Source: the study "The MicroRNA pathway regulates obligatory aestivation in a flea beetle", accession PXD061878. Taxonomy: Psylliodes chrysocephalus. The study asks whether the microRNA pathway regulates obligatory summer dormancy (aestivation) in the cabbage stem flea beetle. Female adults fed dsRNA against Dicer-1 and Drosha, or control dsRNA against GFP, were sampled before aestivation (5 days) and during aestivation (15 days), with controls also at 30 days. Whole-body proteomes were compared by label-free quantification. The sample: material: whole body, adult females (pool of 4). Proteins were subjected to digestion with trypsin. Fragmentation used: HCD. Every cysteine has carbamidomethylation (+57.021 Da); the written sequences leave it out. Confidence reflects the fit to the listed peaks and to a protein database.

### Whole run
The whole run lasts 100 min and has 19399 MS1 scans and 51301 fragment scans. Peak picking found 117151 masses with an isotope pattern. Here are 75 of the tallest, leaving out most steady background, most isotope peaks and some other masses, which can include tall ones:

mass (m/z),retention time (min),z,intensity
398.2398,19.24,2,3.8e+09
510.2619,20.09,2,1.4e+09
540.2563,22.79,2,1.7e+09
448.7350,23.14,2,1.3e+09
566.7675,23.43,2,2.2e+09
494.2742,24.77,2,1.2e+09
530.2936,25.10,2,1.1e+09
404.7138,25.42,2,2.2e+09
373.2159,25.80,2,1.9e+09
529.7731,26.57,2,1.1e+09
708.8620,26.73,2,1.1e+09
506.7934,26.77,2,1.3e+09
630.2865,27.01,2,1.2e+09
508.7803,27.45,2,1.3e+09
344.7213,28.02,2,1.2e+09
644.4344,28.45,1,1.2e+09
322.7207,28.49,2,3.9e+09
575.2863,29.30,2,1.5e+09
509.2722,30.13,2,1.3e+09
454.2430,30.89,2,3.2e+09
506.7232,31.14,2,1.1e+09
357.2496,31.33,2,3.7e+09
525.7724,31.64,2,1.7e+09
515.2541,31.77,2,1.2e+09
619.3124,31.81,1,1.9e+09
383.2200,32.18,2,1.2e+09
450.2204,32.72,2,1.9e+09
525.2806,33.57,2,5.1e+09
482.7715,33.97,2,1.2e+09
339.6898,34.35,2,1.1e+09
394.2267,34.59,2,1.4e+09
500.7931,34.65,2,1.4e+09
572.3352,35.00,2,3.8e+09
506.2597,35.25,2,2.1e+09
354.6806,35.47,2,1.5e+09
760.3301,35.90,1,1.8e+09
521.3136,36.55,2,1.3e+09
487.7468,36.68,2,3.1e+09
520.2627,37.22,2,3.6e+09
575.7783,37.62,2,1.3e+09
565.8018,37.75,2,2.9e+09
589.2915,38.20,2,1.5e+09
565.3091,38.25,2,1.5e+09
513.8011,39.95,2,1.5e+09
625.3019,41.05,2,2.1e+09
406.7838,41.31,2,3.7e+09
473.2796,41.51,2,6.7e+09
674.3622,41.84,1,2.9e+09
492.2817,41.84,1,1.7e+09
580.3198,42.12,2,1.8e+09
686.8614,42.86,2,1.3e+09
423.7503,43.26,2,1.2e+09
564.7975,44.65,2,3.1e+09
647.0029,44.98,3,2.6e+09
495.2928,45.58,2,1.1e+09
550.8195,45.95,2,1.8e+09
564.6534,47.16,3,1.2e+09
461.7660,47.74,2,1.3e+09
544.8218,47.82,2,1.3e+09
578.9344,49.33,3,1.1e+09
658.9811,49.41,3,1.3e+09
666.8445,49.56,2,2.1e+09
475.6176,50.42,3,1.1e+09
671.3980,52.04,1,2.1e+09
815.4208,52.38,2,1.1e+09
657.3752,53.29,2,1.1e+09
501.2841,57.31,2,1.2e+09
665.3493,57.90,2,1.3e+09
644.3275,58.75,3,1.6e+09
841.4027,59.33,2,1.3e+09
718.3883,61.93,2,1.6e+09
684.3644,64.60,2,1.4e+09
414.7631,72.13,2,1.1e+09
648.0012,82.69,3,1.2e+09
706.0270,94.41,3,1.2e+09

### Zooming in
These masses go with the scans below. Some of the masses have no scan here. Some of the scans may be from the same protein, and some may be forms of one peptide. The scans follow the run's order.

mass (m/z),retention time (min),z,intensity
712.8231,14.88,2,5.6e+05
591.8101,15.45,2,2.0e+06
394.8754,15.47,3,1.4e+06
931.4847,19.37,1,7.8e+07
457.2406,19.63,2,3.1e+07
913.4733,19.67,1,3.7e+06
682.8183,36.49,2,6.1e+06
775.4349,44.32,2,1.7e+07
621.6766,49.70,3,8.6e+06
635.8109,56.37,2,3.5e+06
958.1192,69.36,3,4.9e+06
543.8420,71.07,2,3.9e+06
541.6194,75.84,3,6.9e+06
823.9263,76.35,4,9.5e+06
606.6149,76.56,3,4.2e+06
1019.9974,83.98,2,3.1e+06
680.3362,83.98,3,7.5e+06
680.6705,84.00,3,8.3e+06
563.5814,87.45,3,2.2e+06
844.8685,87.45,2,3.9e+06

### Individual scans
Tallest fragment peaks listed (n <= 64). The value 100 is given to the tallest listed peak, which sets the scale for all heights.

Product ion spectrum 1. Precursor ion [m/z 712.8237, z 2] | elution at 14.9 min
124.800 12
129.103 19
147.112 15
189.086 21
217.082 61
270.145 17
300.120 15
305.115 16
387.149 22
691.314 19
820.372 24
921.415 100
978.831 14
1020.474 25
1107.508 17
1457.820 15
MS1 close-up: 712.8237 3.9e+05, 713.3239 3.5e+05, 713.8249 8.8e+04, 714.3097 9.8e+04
Rank 1: SETSVTESEEQAK 99%
Source protein: Uncharacterized protein (PSYICH_LOCUS3702, A0A9P0CQK8)
Fragment ions: 129.103: y1-H2O+, 147.112: y1+, 189.086: a2+, 217.082: b2+, 300.120: b3-H2O+, 387.149: b4-H2O+, 691.314: y6+, 820.372: y7+, 921.415: y8+, 1020.474: y9+, 1107.508: y10+

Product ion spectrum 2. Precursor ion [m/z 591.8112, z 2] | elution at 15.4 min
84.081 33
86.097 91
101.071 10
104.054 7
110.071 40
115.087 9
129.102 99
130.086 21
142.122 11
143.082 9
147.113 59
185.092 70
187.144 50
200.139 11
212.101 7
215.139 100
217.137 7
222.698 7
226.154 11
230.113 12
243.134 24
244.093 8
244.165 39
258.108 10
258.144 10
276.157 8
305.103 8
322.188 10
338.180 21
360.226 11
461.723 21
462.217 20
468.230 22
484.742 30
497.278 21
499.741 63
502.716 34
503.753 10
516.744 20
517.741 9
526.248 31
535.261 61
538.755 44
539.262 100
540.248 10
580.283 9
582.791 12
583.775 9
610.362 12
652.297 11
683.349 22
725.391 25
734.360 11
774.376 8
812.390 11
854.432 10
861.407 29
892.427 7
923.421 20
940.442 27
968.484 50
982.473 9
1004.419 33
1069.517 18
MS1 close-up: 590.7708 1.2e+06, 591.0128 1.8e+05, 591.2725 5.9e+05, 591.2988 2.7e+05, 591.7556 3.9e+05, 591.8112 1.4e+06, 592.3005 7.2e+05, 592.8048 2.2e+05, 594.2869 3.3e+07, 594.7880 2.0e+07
Rank 1: LTNEDIHNVK 99%
Source protein: Pesticidal crystal protein domain-containing protein (PSYICH_LOCUS13153, A0A9P0D2R2)
Fragment ions: 84.081: imm(K-NH3), 86.097: imm(L/I), 110.071: imm(H), 129.102: y1-H2O+, 130.086: y1-NH3+, 147.113: y1+, 187.144: a2+, 215.139: b2+, 360.226: y3+, 484.742: y8++, 497.278: y4+, 535.261: y9++, 610.362: y5+, 725.391: y6+, 854.432: y7+, 968.484: y8+, 1069.517: y9+

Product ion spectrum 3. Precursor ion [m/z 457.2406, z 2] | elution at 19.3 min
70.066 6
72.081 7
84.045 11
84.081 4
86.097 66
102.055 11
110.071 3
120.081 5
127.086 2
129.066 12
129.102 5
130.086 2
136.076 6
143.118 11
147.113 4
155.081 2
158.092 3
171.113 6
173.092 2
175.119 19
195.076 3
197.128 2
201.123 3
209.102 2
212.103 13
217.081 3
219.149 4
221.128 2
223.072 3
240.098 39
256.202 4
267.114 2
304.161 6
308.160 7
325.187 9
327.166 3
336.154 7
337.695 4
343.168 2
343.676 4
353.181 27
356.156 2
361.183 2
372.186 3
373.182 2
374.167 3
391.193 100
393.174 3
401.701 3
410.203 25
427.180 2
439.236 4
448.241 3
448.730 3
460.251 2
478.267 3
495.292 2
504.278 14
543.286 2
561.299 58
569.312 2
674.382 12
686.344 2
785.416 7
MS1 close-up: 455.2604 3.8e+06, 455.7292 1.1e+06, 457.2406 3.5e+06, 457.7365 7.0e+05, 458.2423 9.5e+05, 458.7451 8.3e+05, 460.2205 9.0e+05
Rank 1: GLGPEVEGR 99%
Source protein: Uncharacterized protein (PSYICH_LOCUS3702, A0A9P0CQK8)
Fragment ions: 70.066: imm(P), 72.081: imm(V), 84.045: imm(E-H2O), 86.097: imm(L/I), 102.055: imm(E), 143.118: a2+, 158.092: y1-NH3+, 171.113: b2+, 175.119: y1+, 325.187: b4+, 343.168: y3-H2O+, 343.676: y6++, 361.183: y3+, 372.186: y7++, 448.730: p-NH3++, 460.251: y4+, 686.344: y6+

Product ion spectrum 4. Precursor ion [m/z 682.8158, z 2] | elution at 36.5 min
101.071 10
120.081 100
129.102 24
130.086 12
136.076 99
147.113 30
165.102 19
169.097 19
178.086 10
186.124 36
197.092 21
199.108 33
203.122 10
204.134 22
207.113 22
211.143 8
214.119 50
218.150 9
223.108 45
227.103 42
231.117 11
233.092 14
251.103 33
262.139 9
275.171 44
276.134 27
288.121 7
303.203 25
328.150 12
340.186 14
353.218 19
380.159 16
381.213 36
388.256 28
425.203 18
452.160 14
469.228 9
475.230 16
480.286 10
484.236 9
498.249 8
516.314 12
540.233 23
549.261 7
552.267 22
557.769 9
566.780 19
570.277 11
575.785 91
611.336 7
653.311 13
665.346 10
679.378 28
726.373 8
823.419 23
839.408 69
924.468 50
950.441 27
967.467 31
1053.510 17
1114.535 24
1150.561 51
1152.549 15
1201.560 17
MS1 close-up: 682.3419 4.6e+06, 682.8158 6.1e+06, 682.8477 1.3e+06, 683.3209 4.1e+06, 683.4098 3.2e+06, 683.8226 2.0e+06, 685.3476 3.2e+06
Rank 1: YSFQCYQIGAK 99%
Source protein: Pesticidal crystal protein domain-containing protein (PSYICH_LOCUS13153, A0A9P0D2R2)
Fragment ions: 101.071: imm(Q), 120.081: imm(F), 129.102: y1-H2O+, 130.086: y1-NH3+, 136.076: imm(Y), 147.113: y1+, 218.150: y2+, 223.108: a2+, 233.092: b2-H2O+, 251.103: b2+, 275.171: y3+, 276.134: int FQ, 380.159: b3-H2O+, 388.256: y4+, 452.160: int QCY, 484.236: y8++, 516.314: y5+, 549.261: y9-NH3++, 557.769: y9++, 679.378: y6+, 839.408: y7+, 950.441: y8-NH3+, 967.467: y8+, 1114.535: y9+, 1201.560: y10+
Probably mixed in: VNPETGLIDYDK [z=2] - 214.119: b2+, 262.139: y2+, 425.203: y3+, 540.233: y4+, 653.311: y5+, 823.419: y7+, 924.468: y8+, 1053.510: y9+, 1150.561: y10+

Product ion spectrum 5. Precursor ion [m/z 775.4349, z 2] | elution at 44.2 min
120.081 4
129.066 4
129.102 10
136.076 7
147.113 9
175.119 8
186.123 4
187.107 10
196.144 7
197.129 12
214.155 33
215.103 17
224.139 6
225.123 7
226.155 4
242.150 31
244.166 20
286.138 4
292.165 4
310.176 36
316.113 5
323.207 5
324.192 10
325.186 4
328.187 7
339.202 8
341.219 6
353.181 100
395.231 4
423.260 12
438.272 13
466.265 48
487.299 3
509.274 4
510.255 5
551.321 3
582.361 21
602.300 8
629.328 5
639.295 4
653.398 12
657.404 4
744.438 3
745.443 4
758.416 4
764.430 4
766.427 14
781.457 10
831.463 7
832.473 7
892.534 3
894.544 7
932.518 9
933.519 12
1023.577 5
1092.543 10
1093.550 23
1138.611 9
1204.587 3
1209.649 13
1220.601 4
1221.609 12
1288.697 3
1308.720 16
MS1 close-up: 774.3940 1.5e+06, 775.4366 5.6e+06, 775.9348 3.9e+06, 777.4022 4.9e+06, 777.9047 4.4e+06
Rank 1: QIVADEIQAPLQPK 99%
Source protein: Pesticidal crystal protein domain-containing protein (PSYICH_LOCUS13153, A0A9P0D2R2)
Fragment ions: 129.102: y1-H2O+, 147.113: y1+, 214.155: a2+, 224.139: b2-H2O+, 225.123: b2-NH3+, 226.155: y2-H2O+, 242.150: b2+, 244.166: y2+, 286.138: int VAD, 316.113: int ADE, 323.207: b3-H2O+, 324.192: b3-NH3+, 339.202: int PLQ, 341.219: b3+, 395.231: b4-NH3+, 509.274: b5-H2O+, 510.255: b5-NH3+, 582.361: y5+, 639.295: b6-NH3+, 653.398: y6+, 764.430: y7-NH3+, 766.427: p-H2O++, 781.457: y7+, 894.544: y8+, 1023.577: y9+, 1138.611: y10+, 1209.649: y11+, 1288.697: b12-H2O+, 1308.720: y12+
Probably mixed in: DVIQCTSSGLQAIR [z=2] - 175.119: y1+, 215.103: b2+, 328.187: b3+, 487.299: y4+, 657.404: y6+, 744.438: y7+, 831.463: y8+, 932.518: y9+, 1092.543: y10+, 1220.601: y11+

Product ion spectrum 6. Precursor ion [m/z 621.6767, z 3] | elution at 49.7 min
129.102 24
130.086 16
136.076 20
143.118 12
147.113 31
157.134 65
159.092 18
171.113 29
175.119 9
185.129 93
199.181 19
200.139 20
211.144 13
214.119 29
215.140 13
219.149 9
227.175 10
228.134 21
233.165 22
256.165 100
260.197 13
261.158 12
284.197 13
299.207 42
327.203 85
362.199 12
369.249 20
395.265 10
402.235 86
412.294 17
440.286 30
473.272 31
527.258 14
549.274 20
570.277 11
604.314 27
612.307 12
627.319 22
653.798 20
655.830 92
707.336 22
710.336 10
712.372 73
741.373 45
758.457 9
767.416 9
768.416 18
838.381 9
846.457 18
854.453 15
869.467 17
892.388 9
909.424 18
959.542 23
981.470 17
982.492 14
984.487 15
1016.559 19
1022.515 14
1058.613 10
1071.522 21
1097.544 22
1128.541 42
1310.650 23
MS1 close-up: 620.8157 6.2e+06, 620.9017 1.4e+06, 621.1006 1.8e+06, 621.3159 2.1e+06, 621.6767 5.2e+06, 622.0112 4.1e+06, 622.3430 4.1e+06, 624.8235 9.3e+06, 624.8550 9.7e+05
Rank 1: LAAAILGGVDQIHMAPGTK 99%
Source protein: rRNA 2'-O-methyltransferase fibrillarin (PSYICH_LOCUS13095, A0A9P0D6I9)
Fragment ions: 129.102: y1-H2O+, 130.086: y1-NH3+, 143.118: int LG-CO, 147.113: y1+, 157.134: a2+, 171.113: int LG, 185.129: b2+, 199.181: int IL-CO, 214.119: int AAA, 227.175: int IL, 228.134: y5-H2O++, 256.165: b3+, 284.197: int ILG, 299.207: a4+, 327.203: b4+, 369.249: int AAIL, 402.235: y4+, 412.294: a5+, 440.286: b5+, 473.272: y5+, 549.274: y10++, 604.314: y6+, 627.319: y12++, 655.830: y13++, 712.372: y14++, 741.373: y7+, 854.453: y8+, 1097.544: y10+, 1310.650: y13+

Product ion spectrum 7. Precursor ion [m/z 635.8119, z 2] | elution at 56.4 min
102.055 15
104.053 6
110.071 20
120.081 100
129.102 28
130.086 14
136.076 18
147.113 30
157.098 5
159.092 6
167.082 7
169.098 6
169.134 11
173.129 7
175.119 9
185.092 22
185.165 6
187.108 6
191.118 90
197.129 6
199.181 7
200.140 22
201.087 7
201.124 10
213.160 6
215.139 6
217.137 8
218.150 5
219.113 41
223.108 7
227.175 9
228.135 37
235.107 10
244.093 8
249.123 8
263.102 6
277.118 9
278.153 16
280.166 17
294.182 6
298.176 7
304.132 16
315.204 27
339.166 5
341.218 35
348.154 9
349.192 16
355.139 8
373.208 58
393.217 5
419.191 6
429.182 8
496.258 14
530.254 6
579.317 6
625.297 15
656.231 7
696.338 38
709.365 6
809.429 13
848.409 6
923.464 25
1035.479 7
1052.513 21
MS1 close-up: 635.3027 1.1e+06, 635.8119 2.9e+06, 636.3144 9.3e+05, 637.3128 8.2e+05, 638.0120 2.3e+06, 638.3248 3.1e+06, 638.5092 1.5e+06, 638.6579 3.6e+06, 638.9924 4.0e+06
Rank 1: AFENLAEFAMK 99%
Source protein: Leucine-rich PPR motif-containing protein, mitochondrial (PSYICH_LOCUS14667, A0A9P0D483)
Fragment ions: 102.055: imm(E), 104.053: imm(M), 120.081: imm(F), 129.102: y1-H2O+, 130.086: y1-NH3+, 147.113: y1+, 191.118: a2+, 200.140: int NL-CO, 201.087: int AE, 219.113: b2+, 228.135: int NL, 244.093: int EN, 249.123: int FE-CO, 277.118: int FE, 278.153: y2+, 348.154: b3+, 349.192: y3+, 419.191: int AEFA, 496.258: y4+, 625.297: y5+, 696.338: y6+, 809.429: y7+, 923.464: y8+, 1035.479: y9-NH3+, 1052.513: y9+

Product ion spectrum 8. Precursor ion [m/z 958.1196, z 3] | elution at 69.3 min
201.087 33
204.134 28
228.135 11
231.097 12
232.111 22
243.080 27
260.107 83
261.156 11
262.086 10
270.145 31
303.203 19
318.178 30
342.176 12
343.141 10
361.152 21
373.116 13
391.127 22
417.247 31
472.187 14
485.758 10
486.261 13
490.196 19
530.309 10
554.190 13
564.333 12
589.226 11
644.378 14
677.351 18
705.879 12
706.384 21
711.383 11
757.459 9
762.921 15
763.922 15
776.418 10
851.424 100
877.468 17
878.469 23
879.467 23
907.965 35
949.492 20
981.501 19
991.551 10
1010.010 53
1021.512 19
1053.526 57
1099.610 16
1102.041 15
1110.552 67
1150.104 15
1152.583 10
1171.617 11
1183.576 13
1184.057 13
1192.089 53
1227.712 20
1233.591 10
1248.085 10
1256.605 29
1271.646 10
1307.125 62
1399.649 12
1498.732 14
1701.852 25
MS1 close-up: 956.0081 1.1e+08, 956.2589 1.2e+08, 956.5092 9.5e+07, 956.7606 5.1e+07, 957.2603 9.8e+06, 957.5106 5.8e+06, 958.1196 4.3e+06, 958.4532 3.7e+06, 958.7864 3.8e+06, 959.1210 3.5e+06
Rank 1: VCTEYNSGFLPQSRPDYFFFNVGK 99%
Source protein: Pesticidal crystal protein domain-containing protein (PSYICH_LOCUS13153, A0A9P0D2R2)
Fragment ions: 204.134: y2+, 231.097: int TE, 232.111: a2+, 260.107: b2+, 262.086: int CT, 303.203: y3+, 343.141: b3-H2O+, 361.152: b3+, 373.116: int CTE-H2O, 391.127: int CTE, 417.247: y4+, 472.187: b4-H2O+, 490.196: b4+, 554.190: int CTEY, 711.383: y6+, 851.424: y14++, 907.965: y15++, 981.501: y16++, 1010.010: y17++, 1021.512: y8+, 1053.526: y18++, 1102.041: y19-NH3++, 1110.552: y19++, 1183.576: y20-NH3++, 1192.089: y20++, 1233.591: y10+, 1248.085: y21-NH3++, 1256.605: y21++, 1307.125: y22++, 1701.852: y14+

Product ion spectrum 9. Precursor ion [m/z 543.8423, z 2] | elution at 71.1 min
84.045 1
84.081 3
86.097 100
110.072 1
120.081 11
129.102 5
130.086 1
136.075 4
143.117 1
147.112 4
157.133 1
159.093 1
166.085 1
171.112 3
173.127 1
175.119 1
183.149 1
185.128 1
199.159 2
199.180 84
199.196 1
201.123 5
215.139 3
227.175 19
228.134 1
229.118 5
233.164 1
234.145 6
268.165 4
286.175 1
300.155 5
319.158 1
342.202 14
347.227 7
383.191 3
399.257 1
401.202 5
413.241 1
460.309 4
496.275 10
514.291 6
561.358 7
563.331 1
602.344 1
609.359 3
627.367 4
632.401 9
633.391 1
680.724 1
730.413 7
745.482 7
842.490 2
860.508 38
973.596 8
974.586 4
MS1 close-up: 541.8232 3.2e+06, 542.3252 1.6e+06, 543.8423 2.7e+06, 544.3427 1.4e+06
Rank 1: IIDLATLLSK 99%
Source protein: Leucine-rich PPR motif-containing protein, mitochondrial (PSYICH_LOCUS14667, A0A9P0D483)
Fragment ions: 84.081: imm(K-NH3), 86.097: imm(L/I), 129.102: y1-H2O+, 130.086: y1-NH3+, 147.112: y1+, 157.133: int LA-CO, 173.127: int LS-CO, 185.128: int LA, 199.180: a2+, 201.123: int LS, 215.139: int TL, 227.175: b2+, 229.118: int ID, 234.145: y2+, 268.165: int LAT-H2O, 286.175: int LAT, 300.155: int DLA, 342.202: b3+, 347.227: y3+, 399.257: int LATL, 401.202: int DLAT, 413.241: int IDLA, 460.309: y4+, 561.358: y5+, 609.359: b6-H2O+, 627.367: b6+, 632.401: y6+, 745.482: y7+, 842.490: y8-H2O+, 860.508: y8+, 973.596: y9+

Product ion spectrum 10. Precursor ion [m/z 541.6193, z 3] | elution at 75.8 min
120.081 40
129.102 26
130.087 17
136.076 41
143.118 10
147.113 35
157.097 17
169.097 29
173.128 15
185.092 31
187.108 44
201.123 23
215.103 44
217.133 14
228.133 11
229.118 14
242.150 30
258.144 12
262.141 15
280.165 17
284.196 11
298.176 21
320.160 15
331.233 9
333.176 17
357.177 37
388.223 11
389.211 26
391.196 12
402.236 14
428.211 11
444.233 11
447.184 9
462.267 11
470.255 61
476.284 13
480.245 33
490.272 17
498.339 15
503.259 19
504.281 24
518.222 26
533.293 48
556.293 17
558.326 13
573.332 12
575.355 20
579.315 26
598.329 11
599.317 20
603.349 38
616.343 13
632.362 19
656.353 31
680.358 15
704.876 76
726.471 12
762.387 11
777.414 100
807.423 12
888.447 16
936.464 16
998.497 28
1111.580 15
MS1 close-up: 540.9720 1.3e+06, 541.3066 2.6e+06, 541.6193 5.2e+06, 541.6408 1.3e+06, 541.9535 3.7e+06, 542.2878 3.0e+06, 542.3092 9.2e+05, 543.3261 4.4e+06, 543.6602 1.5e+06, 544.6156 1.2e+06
Rank 1: QFINIAEDLVGFEK 98%
Source protein: Pesticidal crystal protein domain-containing protein (PSYICH_LOCUS13153, A0A9P0D2R2)
Fragment ions: 120.081: imm(F), 129.102: y1-H2O+, 130.087: y1-NH3+, 147.113: y1+, 258.144: y2-H2O+, 480.245: y4+, 503.259: b4+, 579.315: y5+, 598.329: b5-H2O+, 599.317: b5-NH3+, 616.343: b5+, 807.423: y7+, 936.464: y8+
Probably mixed in: VGYLGLIQPFSDAIK [z=3] - 157.097: b2+, 320.160: b3+, 331.233: y3+, 533.293: y5+, 603.349: b6+, 680.358: y6+, 777.414: y7+

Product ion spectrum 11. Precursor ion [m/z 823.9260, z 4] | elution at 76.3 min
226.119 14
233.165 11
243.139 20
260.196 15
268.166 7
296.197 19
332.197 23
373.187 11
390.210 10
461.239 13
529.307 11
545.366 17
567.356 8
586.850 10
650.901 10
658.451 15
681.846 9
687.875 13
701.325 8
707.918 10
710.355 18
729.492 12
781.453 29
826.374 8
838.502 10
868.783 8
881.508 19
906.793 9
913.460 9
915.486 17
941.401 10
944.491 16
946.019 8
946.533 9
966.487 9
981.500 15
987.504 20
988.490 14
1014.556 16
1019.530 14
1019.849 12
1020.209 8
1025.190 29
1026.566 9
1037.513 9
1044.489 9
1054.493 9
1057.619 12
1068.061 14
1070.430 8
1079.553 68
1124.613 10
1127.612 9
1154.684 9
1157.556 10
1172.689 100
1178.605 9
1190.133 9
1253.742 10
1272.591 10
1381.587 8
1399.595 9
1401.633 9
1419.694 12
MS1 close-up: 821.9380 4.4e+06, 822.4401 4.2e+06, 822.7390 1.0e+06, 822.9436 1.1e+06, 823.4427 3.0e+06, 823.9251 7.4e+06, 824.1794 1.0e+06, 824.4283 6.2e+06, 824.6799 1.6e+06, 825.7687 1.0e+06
Rank 1: unknown

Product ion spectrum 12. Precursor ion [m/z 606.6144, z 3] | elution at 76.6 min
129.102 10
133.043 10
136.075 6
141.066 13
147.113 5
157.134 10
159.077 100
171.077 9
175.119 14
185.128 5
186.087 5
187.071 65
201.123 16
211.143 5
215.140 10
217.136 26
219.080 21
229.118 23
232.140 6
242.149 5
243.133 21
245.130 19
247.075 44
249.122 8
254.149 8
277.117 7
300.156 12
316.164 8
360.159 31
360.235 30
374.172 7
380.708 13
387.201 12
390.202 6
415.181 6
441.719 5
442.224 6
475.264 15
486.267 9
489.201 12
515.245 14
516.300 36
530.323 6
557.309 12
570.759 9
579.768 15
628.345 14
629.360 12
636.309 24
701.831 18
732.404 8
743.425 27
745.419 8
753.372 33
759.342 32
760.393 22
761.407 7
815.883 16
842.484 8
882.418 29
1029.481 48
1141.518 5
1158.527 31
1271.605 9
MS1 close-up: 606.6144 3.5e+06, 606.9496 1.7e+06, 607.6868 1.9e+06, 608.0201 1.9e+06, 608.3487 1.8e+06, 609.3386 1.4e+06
Rank 1: DALDMLEFEFMDGRK via the M+1 peak 99%
Source protein: Pesticidal crystal protein domain-containing protein (PSYICH_LOCUS13153, A0A9P0D2R2)
Fragment ions: 129.102: y1-H2O+, 147.113: y1+, 157.134: int AL-CO, 159.077: a2+, 185.128: int AL, 187.071: b2+, 201.123: int LD-CO, 215.140: int LE-CO, 217.136: int ML-CO, 219.080: int DM-CO, 229.118: int LD, 243.133: int LE, 245.130: int ML, 247.075: int DM, 249.122: int EF-CO, 277.117: int EF, 300.156: b3+, 360.159: int LDM, 360.235: y3+, 374.172: int MLE, 390.202: int LEF, 415.181: b4+, 475.264: y4+, 489.201: int DMLE, 515.245: y8++, 570.759: y9-H2O++, 579.768: y9++, 636.309: y10++, 701.831: y11++, 753.372: y6+, 759.342: y12++, 815.883: y13++, 882.418: y7+, 1029.481: y8+, 1158.527: y9+, 1271.605: y10+

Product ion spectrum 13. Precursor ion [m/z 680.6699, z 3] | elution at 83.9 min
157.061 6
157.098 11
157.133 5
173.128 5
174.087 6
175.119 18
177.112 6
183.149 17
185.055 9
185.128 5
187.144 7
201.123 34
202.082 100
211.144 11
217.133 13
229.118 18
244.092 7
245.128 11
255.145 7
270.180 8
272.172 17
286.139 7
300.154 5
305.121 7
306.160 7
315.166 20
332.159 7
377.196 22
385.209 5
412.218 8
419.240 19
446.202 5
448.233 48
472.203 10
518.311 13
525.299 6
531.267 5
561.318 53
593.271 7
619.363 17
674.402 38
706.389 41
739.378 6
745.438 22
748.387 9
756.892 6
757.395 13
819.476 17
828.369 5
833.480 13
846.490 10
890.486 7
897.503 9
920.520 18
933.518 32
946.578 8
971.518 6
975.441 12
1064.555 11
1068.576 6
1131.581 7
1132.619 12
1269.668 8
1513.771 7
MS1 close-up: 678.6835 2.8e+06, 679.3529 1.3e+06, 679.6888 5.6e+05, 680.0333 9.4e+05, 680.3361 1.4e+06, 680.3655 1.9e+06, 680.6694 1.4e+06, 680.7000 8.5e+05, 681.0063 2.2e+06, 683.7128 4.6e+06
Rank 1: GVIDAEDQFMSTAILAAMR via the M+1 peak 99%
Source protein: dCMP deaminase (PSYICH_LOCUS12840, A0A9P0GFC8)
Fragment ions: 157.098: b2+, 175.119: y1+, 270.180: b3+, 300.154: int IDA, 306.160: y2+, 377.196: y3+, 385.209: b4+, 448.233: y4+, 561.318: y5+, 674.402: y6+, 745.438: y7+, 828.369: b8+, 846.490: y8+, 933.518: y9+, 975.441: b9+, 1064.555: y10+

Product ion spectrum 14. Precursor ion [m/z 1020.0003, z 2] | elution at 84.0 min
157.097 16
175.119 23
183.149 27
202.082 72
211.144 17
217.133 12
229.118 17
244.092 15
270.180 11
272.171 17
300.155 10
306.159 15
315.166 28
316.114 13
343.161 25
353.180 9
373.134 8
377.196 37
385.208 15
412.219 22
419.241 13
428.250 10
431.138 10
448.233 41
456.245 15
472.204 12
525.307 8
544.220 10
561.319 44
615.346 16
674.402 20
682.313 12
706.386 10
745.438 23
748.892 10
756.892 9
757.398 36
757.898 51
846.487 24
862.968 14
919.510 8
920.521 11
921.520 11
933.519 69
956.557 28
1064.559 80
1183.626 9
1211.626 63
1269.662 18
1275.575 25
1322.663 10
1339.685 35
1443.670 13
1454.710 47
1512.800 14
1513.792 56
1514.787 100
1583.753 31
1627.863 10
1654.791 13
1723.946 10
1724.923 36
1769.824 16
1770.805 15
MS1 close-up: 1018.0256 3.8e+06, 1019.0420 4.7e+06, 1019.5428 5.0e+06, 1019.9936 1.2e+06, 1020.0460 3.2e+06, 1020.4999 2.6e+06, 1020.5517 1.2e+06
Rank 1: GVIDAEDQFMSTAILAAMR 99%
Source protein: dCMP deaminase (PSYICH_LOCUS12840, A0A9P0GFC8)
Fragment ions: 157.097: b2+, 175.119: y1+, 229.118: int ID, 244.092: int DQ, 270.180: b3+, 300.155: int IDA, 306.159: y2+, 316.114: int DAE, 373.134: int EDQ, 377.196: y3+, 385.208: b4+, 428.250: a5+, 431.138: int DAED, 448.233: y4+, 456.245: b5+, 561.319: y5+, 674.402: y6+, 745.438: y7+, 846.487: y8+, 933.519: y9+, 1064.559: y10+, 1211.626: y11+, 1322.663: y12-NH3+, 1339.685: y12+, 1454.710: y13+, 1583.753: y14+, 1654.791: y15+, 1769.824: y16+

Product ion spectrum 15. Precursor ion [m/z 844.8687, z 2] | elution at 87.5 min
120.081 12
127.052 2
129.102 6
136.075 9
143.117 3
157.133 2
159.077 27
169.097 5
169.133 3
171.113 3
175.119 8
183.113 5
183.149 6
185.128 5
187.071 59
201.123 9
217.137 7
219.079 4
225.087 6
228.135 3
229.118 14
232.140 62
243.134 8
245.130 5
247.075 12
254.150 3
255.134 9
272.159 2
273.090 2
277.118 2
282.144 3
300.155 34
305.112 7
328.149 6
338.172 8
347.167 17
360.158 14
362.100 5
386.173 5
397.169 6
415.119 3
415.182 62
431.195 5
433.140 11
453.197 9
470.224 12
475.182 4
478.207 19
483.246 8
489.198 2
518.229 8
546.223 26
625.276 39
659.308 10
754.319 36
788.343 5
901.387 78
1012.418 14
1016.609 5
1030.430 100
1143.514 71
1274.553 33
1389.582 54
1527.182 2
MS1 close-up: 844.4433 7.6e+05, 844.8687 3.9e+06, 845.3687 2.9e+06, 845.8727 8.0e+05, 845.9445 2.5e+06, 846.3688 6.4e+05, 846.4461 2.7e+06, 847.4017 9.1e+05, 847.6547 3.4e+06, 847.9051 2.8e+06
Rank 1: DALDMLEFEFMDGR 99%
Source protein: Pesticidal crystal protein domain-containing protein (PSYICH_LOCUS13153, A0A9P0D2R2)
Fragment ions: 120.081: imm(F), 157.133: int AL-CO, 159.077: a2+, 175.119: y1+, 185.128: int AL, 187.071: b2+, 201.123: int LD-CO, 217.137: int ML-CO, 219.079: int DM-CO, 229.118: int LD, 232.140: y2+, 243.134: int LE, 245.130: int ML, 247.075: int DM, 272.159: a3+, 277.118: int EF, 282.144: b3-H2O+, 300.155: b3+, 347.167: y3+, 360.158: int LDM, 397.169: b4-H2O+, 415.182: b4+, 431.195: int ALDM, 478.207: y4+, 489.198: int DMLE, 518.229: a5+, 546.223: b5+, 625.276: y5+, 659.308: b6+, 754.319: y6+, 788.343: b7+, 901.387: y7+, 1012.418: y8-H2O+, 1030.430: y8+, 1143.514: y9+, 1274.553: y10+, 1389.582: y11+

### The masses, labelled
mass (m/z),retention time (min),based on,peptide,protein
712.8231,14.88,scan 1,SETSVTESEEQAK,Uncharacterized protein (A0A9P0CQK8)
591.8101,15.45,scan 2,LTNEDIHNVK,Pesticidal crystal protein domain-containing protein (A0A9P0D2R2)
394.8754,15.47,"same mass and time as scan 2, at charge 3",LTNEDIHNVK,Pesticidal crystal protein domain-containing protein (A0A9P0D2R2)
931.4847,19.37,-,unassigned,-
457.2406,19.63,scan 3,GLGPEVEGR,Uncharacterized protein (A0A9P0CQK8)
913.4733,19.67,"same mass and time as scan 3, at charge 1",GLGPEVEGR,Uncharacterized protein (A0A9P0CQK8)
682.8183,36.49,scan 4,YSFQCYQIGAK,Pesticidal crystal protein domain-containing protein (A0A9P0D2R2)
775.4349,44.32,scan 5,QIVADEIQAPLQPK,Pesticidal crystal protein domain-containing protein (A0A9P0D2R2)
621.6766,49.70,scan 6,LAAAILGGVDQIHMAPGTK,rRNA 2'-O-methyltransferase fibrillarin (A0A9P0D6I9)
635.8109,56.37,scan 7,AFENLAEFAMK,"Leucine-rich PPR motif-containing protein, mitochondrial (A0A9P0D483)"
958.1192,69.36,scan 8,VCTEYNSGFLPQSRPDYFFFNVGK,Pesticidal crystal protein domain-containing protein (A0A9P0D2R2)
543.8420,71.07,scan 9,IIDLATLLSK,"Leucine-rich PPR motif-containing protein, mitochondrial (A0A9P0D483)"
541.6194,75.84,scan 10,QFINIAEDLVGFEK,Pesticidal crystal protein domain-containing protein (A0A9P0D2R2)
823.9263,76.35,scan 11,unassigned,-
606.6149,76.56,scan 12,DALDMLEFEFMDGRK via the M+1 peak,Pesticidal crystal protein domain-containing protein (A0A9P0D2R2)
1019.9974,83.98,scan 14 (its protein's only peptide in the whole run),GVIDAEDQFMSTAILAAMR,dCMP deaminase (A0A9P0GFC8) (rests on one peptide)
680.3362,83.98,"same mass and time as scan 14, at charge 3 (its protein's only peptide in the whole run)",GVIDAEDQFMSTAILAAMR,dCMP deaminase (A0A9P0GFC8) (rests on one peptide)
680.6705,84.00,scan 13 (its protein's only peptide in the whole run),GVIDAEDQFMSTAILAAMR via the M+1 peak,dCMP deaminase (A0A9P0GFC8) (rests on one peptide)
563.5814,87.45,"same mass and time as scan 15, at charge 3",DALDMLEFEFMDGR,Pesticidal crystal protein domain-containing protein (A0A9P0D2R2)
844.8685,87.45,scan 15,DALDMLEFEFMDGR,Pesticidal crystal protein domain-containing protein (A0A9P0D2R2)

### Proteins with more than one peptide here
- Scans 1 and 3: 2 peptides of Uncharacterized protein (PSYICH_LOCUS3702, A0A9P0CQK8). These scans cover residues 50-58 and 111-123 of its 212 residues.
- Scans 2, 4, 5, 8, 10, 12 and 15: 7 peptides of Pesticidal crystal protein domain-containing protein (PSYICH_LOCUS13153, A0A9P0D2R2). These scans cover residues 4-14, 18-41, 212-225, 271-280, 374-387 and 454-468 of its 520 residues.
- Scans 7 and 9: 2 peptides of Leucine-rich PPR motif-containing protein, mitochondrial (PSYICH_LOCUS14667, A0A9P0D483). These scans cover residues 356-366 and 701-710 of its 965 residues.